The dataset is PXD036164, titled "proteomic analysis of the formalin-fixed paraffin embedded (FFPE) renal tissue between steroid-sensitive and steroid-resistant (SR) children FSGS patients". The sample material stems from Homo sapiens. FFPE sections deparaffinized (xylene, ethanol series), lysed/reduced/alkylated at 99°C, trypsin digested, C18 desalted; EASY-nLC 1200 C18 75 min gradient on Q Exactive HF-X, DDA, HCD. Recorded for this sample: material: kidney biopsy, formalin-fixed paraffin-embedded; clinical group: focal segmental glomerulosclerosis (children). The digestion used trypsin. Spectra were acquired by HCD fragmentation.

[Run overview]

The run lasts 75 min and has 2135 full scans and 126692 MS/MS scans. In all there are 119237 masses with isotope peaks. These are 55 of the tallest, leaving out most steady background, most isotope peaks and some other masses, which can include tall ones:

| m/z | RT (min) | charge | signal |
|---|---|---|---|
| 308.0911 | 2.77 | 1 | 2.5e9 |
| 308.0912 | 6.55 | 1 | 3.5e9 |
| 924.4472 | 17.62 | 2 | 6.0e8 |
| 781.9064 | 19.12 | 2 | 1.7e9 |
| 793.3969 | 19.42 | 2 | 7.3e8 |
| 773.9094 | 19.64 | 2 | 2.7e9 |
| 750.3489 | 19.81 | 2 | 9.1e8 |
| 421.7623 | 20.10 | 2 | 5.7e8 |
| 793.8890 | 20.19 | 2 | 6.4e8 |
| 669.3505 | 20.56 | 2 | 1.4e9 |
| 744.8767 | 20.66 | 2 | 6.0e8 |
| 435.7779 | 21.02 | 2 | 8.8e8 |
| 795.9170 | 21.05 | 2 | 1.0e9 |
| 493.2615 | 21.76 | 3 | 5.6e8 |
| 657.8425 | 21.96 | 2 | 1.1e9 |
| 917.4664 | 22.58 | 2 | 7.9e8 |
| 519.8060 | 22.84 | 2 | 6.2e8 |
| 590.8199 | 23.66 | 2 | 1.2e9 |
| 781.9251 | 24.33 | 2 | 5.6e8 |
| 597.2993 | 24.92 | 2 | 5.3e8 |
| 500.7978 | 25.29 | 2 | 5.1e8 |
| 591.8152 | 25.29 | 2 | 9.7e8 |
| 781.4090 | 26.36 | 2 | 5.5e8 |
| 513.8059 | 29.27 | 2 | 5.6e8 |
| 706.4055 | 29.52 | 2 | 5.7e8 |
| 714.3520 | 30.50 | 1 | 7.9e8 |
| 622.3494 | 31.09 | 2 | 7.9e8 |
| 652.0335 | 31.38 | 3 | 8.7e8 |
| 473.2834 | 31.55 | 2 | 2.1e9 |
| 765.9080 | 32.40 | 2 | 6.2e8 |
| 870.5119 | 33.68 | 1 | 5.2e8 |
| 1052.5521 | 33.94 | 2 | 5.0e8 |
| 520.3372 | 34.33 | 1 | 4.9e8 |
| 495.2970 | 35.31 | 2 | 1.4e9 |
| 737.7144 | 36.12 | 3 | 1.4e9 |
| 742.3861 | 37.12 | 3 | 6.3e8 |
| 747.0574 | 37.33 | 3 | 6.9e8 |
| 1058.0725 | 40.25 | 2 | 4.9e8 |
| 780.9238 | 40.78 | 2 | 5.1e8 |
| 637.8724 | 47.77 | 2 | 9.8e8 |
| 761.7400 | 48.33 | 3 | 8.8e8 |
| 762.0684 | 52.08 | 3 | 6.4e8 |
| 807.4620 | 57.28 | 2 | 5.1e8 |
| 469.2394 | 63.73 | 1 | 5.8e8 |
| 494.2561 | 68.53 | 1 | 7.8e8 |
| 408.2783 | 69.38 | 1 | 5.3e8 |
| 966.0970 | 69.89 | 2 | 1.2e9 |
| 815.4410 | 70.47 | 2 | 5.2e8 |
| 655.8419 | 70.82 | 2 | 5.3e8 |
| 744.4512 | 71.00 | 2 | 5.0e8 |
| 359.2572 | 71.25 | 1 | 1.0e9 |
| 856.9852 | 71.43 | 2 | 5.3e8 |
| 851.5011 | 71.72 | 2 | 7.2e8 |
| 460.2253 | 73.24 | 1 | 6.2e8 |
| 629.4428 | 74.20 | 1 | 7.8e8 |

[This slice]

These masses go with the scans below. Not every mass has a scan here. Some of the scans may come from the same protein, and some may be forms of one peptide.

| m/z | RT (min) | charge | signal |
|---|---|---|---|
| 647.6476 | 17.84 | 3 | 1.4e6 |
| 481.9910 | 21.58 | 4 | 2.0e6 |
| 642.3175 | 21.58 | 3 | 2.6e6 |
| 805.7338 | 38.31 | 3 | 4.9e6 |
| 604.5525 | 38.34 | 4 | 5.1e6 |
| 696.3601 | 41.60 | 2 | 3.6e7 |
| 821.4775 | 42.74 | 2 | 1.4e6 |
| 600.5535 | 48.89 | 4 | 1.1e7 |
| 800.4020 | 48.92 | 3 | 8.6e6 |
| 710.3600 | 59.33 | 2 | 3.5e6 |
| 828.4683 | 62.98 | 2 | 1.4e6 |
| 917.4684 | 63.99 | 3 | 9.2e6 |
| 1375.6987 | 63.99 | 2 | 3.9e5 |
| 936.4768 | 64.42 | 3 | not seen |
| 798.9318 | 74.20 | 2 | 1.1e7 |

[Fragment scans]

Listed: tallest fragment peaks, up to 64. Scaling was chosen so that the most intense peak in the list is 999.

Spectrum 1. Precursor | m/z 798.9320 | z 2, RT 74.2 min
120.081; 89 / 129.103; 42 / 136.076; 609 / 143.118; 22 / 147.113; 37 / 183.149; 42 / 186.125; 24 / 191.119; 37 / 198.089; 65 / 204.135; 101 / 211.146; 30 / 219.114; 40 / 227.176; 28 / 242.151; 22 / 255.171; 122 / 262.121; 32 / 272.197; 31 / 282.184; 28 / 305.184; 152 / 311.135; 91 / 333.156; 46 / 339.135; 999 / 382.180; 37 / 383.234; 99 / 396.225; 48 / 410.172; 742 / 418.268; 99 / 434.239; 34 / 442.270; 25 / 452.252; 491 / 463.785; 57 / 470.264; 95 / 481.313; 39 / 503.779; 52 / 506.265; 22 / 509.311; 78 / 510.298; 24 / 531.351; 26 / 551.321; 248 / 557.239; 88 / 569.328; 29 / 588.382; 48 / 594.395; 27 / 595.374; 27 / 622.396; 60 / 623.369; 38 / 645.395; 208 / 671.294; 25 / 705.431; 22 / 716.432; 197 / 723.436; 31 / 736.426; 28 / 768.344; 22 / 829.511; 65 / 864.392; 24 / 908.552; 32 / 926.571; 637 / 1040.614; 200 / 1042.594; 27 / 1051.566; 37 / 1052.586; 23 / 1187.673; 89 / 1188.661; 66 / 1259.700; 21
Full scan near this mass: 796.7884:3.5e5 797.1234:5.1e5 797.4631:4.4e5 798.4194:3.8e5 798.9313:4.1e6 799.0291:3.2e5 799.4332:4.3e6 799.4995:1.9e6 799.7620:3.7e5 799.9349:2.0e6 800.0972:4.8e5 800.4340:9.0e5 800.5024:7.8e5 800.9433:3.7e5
Proposed sequence: [+27.9949]-FYAFNPLAGGLLTGK [very likely, 90%]
From: Aldo-keto reductase family 7 member A3 (AKR7A3, O95154)
Fragment assignments:
- 147.113: y1
- 204.135: y2
- 305.184: y3
- 418.268: y4
- 531.351: y5
- 645.395: y7
- 716.432: y8
- 829.511: y9
- 926.571: y10
- 463.785: y10 2+
- 1040.614: y11
- 1187.673: y12
- 339.135: b2
- 410.172: b3
- 557.239: b4
- 768.344: b6
- 129.103: y1-H2O
- 186.125: y2-H2O
- 908.552: y10-H2O
- 864.392: b7-NH3
- 311.135: a2
- 382.180: a3
- 183.149: int(PL-CO)
- 191.119: int(AF-CO)
- 211.146: int(PL)
- 219.114: int(AF)
- 227.176: int(LL)
- 242.151: int(LAG)
- 262.121: int(FN)
- 282.184: int(PLA)
- 333.156: int(AFN)
- 396.225: int(NPLA)
- 509.311: int(PLAGGL)
- 120.081: immonium F
- 136.076: immonium Y

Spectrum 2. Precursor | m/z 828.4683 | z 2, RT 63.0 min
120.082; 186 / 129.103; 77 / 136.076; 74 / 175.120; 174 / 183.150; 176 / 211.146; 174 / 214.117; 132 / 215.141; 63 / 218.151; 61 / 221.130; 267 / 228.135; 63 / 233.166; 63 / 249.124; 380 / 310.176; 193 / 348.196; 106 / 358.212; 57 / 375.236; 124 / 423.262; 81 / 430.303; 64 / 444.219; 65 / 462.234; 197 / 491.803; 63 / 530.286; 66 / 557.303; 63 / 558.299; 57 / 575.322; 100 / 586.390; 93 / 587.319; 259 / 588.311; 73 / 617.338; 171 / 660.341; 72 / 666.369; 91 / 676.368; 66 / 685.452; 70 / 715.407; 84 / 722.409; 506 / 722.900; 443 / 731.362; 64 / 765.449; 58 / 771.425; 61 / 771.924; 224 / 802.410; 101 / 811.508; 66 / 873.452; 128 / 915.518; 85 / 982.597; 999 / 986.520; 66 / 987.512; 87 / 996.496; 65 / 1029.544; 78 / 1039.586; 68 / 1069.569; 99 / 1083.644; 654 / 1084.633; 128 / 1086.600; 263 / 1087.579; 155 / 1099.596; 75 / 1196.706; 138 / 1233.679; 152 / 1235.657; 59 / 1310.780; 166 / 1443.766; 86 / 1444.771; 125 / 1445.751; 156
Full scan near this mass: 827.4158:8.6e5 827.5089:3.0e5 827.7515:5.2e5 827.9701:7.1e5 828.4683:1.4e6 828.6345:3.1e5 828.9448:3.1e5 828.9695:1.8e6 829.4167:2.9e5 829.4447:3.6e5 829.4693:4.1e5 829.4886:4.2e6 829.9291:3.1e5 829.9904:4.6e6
Proposed sequence: [+27.9949]-AIPLFGNSLKPDSLR [very likely, 85%]
From: Aldo-keto reductase family 7 member A3 (AKR7A3, O95154)
Fragment assignments:
- 175.120: y1
- 375.236: y3
- 587.319: y5
- 715.407: y6
- 915.518: y8
- 1086.600: y10
- 1233.679: y11
- 617.338: y11 2+
- 722.409: y13 2+
- 310.176: b3
- 423.262: b4
- 358.212: y3-NH3
- 1069.569: y10-NH3
- 575.322: b11-NH3 2+
- 120.082: immonium F

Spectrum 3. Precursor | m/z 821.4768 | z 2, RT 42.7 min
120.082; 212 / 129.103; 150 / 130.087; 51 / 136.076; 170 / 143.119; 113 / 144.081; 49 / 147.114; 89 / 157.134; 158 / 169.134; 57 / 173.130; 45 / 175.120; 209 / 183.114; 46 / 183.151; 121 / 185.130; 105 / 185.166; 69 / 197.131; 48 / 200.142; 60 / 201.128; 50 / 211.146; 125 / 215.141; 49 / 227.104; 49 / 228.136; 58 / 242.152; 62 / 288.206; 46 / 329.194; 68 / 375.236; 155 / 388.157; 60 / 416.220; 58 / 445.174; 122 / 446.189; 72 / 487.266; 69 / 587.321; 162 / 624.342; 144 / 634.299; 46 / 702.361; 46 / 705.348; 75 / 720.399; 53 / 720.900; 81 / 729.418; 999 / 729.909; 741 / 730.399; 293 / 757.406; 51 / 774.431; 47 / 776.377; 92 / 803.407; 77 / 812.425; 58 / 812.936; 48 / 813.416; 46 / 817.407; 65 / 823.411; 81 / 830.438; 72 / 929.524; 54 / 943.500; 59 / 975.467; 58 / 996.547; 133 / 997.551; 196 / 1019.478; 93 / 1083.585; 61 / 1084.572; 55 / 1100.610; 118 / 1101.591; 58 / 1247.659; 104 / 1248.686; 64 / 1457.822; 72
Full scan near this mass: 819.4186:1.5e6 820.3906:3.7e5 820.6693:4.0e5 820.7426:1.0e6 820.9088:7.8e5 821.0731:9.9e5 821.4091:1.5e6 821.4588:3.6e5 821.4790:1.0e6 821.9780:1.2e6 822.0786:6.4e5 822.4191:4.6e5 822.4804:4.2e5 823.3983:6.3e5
Relative to scan 2, the neutral mass is about 13.98 Da lighter. Shared peaks include that scan's y1, y3 and y5.
Proposed sequence: AIPLFGNSLK[+14.0157]PDSLR [toss-up, 55%]
From: Aldo-keto reductase family 7 member A3 (AKR7A3, O95154), if the peptide is right
Fragment assignments:
- 175.120: y1
- 288.206: y2
- 375.236: y3
- 587.321: y5
- 729.418: y6
- 929.524: y8
- 1100.610: y10
- 1247.659: y11
- 624.342: y11 2+
- 1457.822: y13
- 185.130: b2
- 1083.585: y10-NH3
- 720.399: y13-H2O 2+
- 720.900: y13-NH3 2+
- 157.134: a2
- 120.082: immonium F

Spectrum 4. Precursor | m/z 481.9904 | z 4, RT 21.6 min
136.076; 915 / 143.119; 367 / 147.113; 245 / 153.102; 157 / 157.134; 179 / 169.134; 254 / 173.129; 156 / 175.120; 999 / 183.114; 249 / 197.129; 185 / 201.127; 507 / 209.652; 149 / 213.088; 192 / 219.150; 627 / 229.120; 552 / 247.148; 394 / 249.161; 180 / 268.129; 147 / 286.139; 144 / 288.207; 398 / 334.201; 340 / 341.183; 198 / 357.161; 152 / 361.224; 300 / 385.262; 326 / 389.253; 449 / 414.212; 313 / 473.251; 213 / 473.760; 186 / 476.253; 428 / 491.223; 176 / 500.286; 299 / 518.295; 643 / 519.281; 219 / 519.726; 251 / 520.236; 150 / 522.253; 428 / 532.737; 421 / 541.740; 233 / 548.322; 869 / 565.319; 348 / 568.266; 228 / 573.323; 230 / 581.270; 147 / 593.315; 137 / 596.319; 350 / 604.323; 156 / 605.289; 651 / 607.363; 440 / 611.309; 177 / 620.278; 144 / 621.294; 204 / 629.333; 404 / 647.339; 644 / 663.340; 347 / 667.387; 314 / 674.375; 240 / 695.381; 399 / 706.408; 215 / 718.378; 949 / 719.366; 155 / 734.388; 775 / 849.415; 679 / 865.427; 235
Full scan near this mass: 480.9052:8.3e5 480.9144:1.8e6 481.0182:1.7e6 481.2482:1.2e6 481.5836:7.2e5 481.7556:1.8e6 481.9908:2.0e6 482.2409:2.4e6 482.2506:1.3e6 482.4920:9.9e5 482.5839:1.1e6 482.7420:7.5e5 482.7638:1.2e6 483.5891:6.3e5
Proposed sequence: YLHMPDHSTPVEETLR [near certain, 99%]
From: Aldo-keto reductase family 7 member A3 (AKR7A3, O95154)
Fragment assignments:
- 175.120: y1
- 288.207: y2
- 389.253: y3
- 518.295: y4
- 647.339: y5
- 414.212: b3
- 491.223: b8 2+
- 541.740: b9 2+
- 500.286: y4-H2O
- 629.333: y5-H2O
- 532.737: b9-H2O 2+
- 581.270: b10-H2O 2+
- 249.161: a2
- 268.129: int(STP-H2O)
- 286.139: int(STP)
- 136.076: immonium Y

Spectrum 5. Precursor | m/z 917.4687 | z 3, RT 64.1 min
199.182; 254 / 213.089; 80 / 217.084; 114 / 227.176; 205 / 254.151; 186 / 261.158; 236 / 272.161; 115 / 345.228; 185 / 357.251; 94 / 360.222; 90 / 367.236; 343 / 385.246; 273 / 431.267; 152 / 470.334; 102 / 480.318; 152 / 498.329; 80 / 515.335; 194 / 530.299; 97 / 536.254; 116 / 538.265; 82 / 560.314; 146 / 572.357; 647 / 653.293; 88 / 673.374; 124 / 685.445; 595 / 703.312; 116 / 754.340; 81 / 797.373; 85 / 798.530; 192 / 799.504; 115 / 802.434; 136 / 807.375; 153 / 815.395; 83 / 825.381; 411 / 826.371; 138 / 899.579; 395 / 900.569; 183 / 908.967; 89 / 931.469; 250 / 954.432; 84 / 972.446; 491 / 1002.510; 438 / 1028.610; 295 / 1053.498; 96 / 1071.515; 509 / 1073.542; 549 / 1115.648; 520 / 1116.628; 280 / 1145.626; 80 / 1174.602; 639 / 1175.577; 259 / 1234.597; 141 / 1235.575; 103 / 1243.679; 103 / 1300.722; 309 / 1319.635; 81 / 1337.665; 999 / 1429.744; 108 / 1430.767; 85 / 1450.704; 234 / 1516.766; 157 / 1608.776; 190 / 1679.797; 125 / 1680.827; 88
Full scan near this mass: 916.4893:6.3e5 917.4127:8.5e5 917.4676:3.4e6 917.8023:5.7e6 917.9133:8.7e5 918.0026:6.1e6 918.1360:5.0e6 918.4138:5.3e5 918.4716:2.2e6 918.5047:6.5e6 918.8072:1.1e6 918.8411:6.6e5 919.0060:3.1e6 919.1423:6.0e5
Proposed sequence: GHTEIDTAFVYSEGQSETILGGLGLR [near certain, 99%]
From: Aldo-keto reductase family 7 member A3 (AKR7A3, O95154)
Fragment assignments:
- 345.228: y3
- 515.335: y5
- 572.357: y6
- 685.445: y7
- 798.530: y8
- 899.579: y9
- 1028.610: y10
- 1115.648: y11
- 1243.679: y12
- 1300.722: y13
- 1429.744: y14
- 213.089: b4 2+
- 538.265: b5
- 653.293: b6
- 754.340: b7
- 825.381: b8
- 972.446: b9
- 1071.515: b10
- 536.254: b10 2+
- 1234.597: b11
- 807.375: b8-H2O
- 954.432: b9-H2O
- 1053.498: b10-H2O
- 217.084: int(DT)
Likely co-fragmented peptide: LLGTIYTAAEEIEAVGGK [z=2] - b2 227.176, y3 261.158, b4 385.246, y5 431.267, b5 498.329, y8 802.434, y10 1002.510, y12 1174.602, y13 1337.665

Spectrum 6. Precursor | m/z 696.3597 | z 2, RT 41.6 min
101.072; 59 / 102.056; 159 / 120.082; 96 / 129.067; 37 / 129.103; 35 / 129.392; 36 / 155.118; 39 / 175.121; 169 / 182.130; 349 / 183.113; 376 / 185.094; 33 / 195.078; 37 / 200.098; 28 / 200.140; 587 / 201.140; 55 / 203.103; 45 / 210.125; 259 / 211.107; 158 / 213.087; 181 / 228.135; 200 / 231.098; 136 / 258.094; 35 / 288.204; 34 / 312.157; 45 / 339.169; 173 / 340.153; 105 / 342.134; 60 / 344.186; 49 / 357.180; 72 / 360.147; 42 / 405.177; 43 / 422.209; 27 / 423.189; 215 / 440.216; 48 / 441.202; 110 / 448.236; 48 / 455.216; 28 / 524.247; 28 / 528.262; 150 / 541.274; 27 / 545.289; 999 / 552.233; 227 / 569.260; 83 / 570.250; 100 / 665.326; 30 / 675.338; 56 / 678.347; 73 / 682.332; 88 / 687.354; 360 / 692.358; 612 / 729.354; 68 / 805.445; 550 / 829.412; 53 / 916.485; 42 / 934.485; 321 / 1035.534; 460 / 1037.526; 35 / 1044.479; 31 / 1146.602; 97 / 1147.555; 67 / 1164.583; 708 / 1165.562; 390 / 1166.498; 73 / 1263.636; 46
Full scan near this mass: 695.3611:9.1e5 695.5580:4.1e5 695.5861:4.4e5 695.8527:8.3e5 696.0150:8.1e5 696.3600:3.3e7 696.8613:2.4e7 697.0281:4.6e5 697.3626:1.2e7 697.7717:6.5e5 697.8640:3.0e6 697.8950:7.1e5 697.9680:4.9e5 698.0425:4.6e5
Proposed sequence: QVETELFPC[+57.0215]LR [near certain, 99%]
From: Aldo-keto reductase family 7 member A3 (AKR7A3, O95154) (or a close relative)
Fragment assignments:
- 175.121: y1
- 288.204: y2
- 448.236: y3
- 545.289: y4
- 692.358: y5
- 805.445: y6
- 934.485: y7
- 1035.534: y8
- 1164.583: y9
- 1263.636: y10
- 228.135: b2
- 357.180: b3
- 528.262: y4-NH3
- 675.338: y5-NH3
- 916.485: y7-H2O
- 1147.555: y9-NH3
- 210.125: b2-H2O
- 211.107: b2-NH3
- 339.169: b3-H2O
- 340.153: b3-NH3
- 440.216: b4-H2O
- 441.202: b4-NH3
- 569.260: b5-H2O
- 570.250: b5-NH3
- 829.412: b7-H2O
- 101.072: a1
- 200.140: a2
- 687.354: precursor-H2O 2+
- 203.103: int(ET-CO)
- 213.087: int(ET-H2O)
- 231.098: int(ET)
- 258.094: int(PC[+57.0215])
- 344.186: int(TEL)
- 102.056: immonium E
- 120.082: immonium F

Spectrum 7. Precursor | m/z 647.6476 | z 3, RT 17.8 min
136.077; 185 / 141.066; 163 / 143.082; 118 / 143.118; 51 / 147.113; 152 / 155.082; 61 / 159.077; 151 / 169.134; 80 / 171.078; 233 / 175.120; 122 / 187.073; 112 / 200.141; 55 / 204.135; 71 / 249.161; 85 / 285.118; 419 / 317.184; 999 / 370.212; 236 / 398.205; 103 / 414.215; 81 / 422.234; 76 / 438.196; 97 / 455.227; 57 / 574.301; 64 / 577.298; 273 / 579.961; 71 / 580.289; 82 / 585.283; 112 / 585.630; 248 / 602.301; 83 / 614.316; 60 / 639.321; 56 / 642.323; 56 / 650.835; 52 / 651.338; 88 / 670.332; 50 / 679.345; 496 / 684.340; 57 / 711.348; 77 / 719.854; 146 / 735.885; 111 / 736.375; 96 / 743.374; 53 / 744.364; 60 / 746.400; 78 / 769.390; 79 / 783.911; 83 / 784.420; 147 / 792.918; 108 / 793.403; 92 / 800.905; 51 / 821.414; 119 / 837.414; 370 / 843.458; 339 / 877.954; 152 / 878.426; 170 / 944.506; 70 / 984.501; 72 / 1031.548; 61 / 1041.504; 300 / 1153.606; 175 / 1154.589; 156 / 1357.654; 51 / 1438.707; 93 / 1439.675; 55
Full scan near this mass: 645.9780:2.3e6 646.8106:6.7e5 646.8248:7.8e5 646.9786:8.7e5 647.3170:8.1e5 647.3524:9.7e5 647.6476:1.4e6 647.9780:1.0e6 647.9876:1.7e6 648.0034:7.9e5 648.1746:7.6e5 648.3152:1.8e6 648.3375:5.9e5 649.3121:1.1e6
Proposed sequence: YLHM[+15.9949]PDHSTPVEETLR [toss-up, 55%]; alternatively YLHMP[+15.9949]DHSTPVEETLR [long shot, 20%]
From: Aldo-keto reductase family 7 member A3 (AKR7A3, O95154), if the peptide is right
Fragment assignments, assuming the first:
- 175.120: y1
- 746.400: y6
- 843.458: y7
- 422.234: y7 2+
- 944.506: y8
- 1031.548: y9
- 642.323: y11 2+
- 414.215: b3
- 249.161: a2
- 136.077: immonium Y

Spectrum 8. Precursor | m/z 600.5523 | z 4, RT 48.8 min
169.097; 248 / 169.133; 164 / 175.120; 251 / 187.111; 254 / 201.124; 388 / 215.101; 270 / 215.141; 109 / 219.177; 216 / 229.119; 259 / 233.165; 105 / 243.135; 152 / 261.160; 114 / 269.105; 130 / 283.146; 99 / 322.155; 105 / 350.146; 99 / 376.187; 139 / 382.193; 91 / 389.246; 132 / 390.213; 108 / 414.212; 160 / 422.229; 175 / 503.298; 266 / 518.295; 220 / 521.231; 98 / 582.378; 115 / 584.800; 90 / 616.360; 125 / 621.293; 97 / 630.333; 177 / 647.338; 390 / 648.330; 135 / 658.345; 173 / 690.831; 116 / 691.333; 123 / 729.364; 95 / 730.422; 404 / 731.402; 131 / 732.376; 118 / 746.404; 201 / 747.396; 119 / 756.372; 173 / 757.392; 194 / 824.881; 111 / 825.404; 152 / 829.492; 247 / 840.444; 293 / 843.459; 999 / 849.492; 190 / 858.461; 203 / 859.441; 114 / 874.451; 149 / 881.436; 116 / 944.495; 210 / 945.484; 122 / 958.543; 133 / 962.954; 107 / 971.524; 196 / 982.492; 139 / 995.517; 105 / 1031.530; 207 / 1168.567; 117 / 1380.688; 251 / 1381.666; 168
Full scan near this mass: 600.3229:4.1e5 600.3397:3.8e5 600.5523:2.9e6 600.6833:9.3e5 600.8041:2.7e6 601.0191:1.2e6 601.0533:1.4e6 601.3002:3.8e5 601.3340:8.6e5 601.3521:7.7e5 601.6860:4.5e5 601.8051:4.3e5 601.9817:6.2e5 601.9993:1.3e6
Relative to scan 4, the neutral mass is about 474.25 Da heavier. Recurring here: that scan's y1, y3, y4 and y5.
Proposed sequence: VDLFYLHMPDHSTPVEETLR [near certain, 99%]
From: Aldo-keto reductase family 7 member A3 (AKR7A3, O95154)
Fragment assignments:
- 175.120: y1
- 389.246: y3
- 518.295: y4
- 647.338: y5
- 746.404: y6
- 843.459: y7
- 422.229: y7 2+
- 944.495: y8
- 1031.530: y9
- 584.800: y10 2+
- 1380.688: y12
- 690.831: y12 2+
- 756.372: y13 2+
- 824.881: y14 2+
- 881.436: y15 2+
- 962.954: y16 2+
- 691.333: y17 3+
- 215.101: b2
- 729.364: y6-NH3
- 187.111: a2
- 350.146: int(PDH)
- 376.187: int(DLF)
- 414.212: int(YLH)

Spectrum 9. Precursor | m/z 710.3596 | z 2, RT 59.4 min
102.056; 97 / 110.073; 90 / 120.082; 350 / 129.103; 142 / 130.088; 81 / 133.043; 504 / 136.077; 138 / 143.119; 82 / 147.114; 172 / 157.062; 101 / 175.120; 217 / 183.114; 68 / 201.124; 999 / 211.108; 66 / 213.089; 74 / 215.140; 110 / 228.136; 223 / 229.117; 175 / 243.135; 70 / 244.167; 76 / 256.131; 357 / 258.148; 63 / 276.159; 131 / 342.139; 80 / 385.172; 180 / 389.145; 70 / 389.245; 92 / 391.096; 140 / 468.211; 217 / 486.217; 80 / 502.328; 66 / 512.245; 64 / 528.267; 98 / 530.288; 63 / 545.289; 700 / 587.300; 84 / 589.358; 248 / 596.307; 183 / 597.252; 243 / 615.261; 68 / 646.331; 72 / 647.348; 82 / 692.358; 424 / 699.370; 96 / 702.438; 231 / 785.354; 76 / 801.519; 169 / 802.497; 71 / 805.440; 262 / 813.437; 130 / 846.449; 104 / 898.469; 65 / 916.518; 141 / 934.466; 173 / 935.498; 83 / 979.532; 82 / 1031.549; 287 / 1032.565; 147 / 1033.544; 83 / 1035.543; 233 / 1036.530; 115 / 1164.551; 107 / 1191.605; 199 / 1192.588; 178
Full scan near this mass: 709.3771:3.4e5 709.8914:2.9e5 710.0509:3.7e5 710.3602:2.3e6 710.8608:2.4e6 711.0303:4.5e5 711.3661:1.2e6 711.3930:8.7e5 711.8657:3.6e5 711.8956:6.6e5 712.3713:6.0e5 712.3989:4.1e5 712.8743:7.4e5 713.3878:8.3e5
Relative to scan 6, the neutral mass is about 28.00 Da heavier. Recurring here: that scan's y1, y4, y5, y6, y7 and y8. Shifted by that mass: scan 6's b2 to 256.131, b3 to 385.172.
Proposed sequence: [+27.9949]-QVETELFPC[+57.0215]LR [very likely, 90%]
From: Aldo-keto reductase family 7 member A3 (AKR7A3, O95154) (or a close relative)
Fragment assignments:
- 175.120: y1
- 545.289: y4
- 692.358: y5
- 805.440: y6
- 934.466: y7
- 1035.543: y8
- 1164.551: y9
- 157.062: b1
- 256.131: b2
- 385.172: b3
- 486.217: b4
- 615.261: b5
- 528.267: y4-NH3
- 468.211: b4-H2O
- 597.252: b5-H2O
- 228.136: a2
- 102.056: immonium E
- 120.082: immonium F
- 133.043: immonium C(cam)

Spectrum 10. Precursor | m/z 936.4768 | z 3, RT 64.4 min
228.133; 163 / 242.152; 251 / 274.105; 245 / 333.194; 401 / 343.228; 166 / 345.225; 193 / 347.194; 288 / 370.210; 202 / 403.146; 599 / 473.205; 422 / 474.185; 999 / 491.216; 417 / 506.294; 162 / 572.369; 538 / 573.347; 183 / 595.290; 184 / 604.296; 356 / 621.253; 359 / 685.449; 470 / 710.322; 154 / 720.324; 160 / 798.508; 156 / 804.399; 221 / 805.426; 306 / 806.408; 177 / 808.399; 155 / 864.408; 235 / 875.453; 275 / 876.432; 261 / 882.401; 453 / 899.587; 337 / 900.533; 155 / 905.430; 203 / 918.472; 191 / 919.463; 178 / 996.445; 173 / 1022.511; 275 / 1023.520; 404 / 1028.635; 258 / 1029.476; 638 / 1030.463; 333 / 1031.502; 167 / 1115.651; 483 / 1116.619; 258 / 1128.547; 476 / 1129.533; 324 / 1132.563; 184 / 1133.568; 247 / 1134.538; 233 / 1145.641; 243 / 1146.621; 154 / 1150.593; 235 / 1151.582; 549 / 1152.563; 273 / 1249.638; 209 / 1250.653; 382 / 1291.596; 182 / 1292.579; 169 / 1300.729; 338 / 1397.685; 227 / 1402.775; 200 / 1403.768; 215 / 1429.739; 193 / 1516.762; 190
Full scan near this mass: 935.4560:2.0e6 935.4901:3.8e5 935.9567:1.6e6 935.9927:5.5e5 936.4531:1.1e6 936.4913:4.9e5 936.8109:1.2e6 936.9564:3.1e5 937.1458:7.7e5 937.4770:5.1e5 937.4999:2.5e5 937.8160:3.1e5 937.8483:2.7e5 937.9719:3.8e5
Proposed sequence: GH[+57.0215]TEIDTAFVYSEGQSETILGGLGLR [long shot, 25%]; alternatively [+57.0215]-GHTEIDTAFVYSEGQSETILGGLGLR [long shot, 5%]
From: Aldo-keto reductase family 7 member A3 (AKR7A3, O95154), if the peptide is right
Fragment assignments, assuming the first:
- 345.225: y3
- 685.449: y7
- 343.228: y7 2+
- 798.508: y8
- 899.587: y9
- 1028.635: y10
- 1115.651: y11
- 1300.729: y13
- 1429.739: y14
- 595.290: b5
- 710.322: b6
- 882.401: b8
- 1029.476: b9
- 1128.547: b10
- 1291.596: b11
- 506.294: y10-NH3 2+
- 864.408: b8-H2O
- 996.445: b18-H2O 2+
- 274.105: int(SEG)

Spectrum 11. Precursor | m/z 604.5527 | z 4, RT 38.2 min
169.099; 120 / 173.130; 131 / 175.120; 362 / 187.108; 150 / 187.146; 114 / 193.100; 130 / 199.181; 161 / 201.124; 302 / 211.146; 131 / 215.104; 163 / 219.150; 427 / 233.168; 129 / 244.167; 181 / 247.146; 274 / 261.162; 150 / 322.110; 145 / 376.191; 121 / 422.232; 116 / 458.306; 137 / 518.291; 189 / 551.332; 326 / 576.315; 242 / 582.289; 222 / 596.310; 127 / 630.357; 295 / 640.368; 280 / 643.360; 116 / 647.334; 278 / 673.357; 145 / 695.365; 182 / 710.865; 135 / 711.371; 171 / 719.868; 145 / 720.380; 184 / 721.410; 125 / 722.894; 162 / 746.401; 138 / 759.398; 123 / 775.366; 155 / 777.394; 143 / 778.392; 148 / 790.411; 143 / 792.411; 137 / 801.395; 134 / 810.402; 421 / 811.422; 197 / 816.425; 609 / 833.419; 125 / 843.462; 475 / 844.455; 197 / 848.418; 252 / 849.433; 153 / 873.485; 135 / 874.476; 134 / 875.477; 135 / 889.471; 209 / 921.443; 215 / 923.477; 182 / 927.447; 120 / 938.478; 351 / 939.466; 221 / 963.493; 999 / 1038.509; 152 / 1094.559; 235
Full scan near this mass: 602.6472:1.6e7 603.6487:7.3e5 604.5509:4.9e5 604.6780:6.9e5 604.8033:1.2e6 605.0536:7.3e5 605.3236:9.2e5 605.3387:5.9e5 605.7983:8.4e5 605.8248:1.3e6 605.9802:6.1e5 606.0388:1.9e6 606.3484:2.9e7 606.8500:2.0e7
Against scan 8, the neutral mass is about 16.00 Da heavier. Recurring here: scan 8's b2, y1, y4, y5, y6, y7 and y7 2+.
Proposed sequence: VDLFYLHM[+15.9949]PDHSTPVEETLR [very likely, 90%]
From: Aldo-keto reductase family 7 member A3 (AKR7A3, O95154)
Fragment assignments:
- 175.120: y1
- 518.291: y4
- 647.334: y5
- 746.401: y6
- 843.462: y7
- 422.232: y7 2+
- 215.104: b2
- 187.108: a2

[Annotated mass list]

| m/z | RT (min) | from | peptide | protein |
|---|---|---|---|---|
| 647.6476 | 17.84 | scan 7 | YLHM[+15.9949]PDHSTPVEETLR (uncertain) | AKR7A3, if the peptide is right |
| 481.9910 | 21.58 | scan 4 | YLHMPDHSTPVEETLR | AKR7A3 |
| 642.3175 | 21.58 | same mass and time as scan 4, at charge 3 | YLHMPDHSTPVEETLR | AKR7A3 |
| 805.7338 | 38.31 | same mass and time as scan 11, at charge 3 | VDLFYLHM[+15.9949]PDHSTPVEETLR | AKR7A3 |
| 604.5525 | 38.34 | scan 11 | VDLFYLHM[+15.9949]PDHSTPVEETLR | AKR7A3 |
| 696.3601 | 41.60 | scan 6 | QVETELFPC[+57.0215]LR | AKR7A3 (or a close relative) |
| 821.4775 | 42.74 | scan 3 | AIPLFGNSLK[+14.0157]PDSLR (uncertain) | AKR7A3, if the peptide is right |
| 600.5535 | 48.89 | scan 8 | VDLFYLHMPDHSTPVEETLR | AKR7A3 |
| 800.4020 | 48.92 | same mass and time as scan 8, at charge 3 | VDLFYLHMPDHSTPVEETLR | AKR7A3 |
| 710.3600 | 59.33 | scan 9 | [+27.9949]-QVETELFPC[+57.0215]LR | AKR7A3 (or a close relative) |
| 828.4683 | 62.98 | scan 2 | [+27.9949]-AIPLFGNSLKPDSLR | AKR7A3 |
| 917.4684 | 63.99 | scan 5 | GHTEIDTAFVYSEGQSETILGGLGLR | AKR7A3 |
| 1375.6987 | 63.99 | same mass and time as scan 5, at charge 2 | GHTEIDTAFVYSEGQSETILGGLGLR | AKR7A3 |
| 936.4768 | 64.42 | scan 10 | GH[+57.0215]TEIDTAFVYSEGQSETILGGLGLR (only a guess) | AKR7A3, if the peptide is right |
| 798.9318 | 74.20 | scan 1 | [+27.9949]-FYAFNPLAGGLLTGK | AKR7A3 |

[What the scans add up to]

- Scans 1, 2, 4, 5, 6, 8, 9 and 11: 6 peptides of Aldo-keto reductase family 7 member A3 (AKR7A3, O95154). These scans cover residues 39-64, 78-92, 107-126, 178-188 and 194-208 of its 331 residues. 1 of the peptides could also come from a close relative. Scans 3, 7 and 10 may belong here too.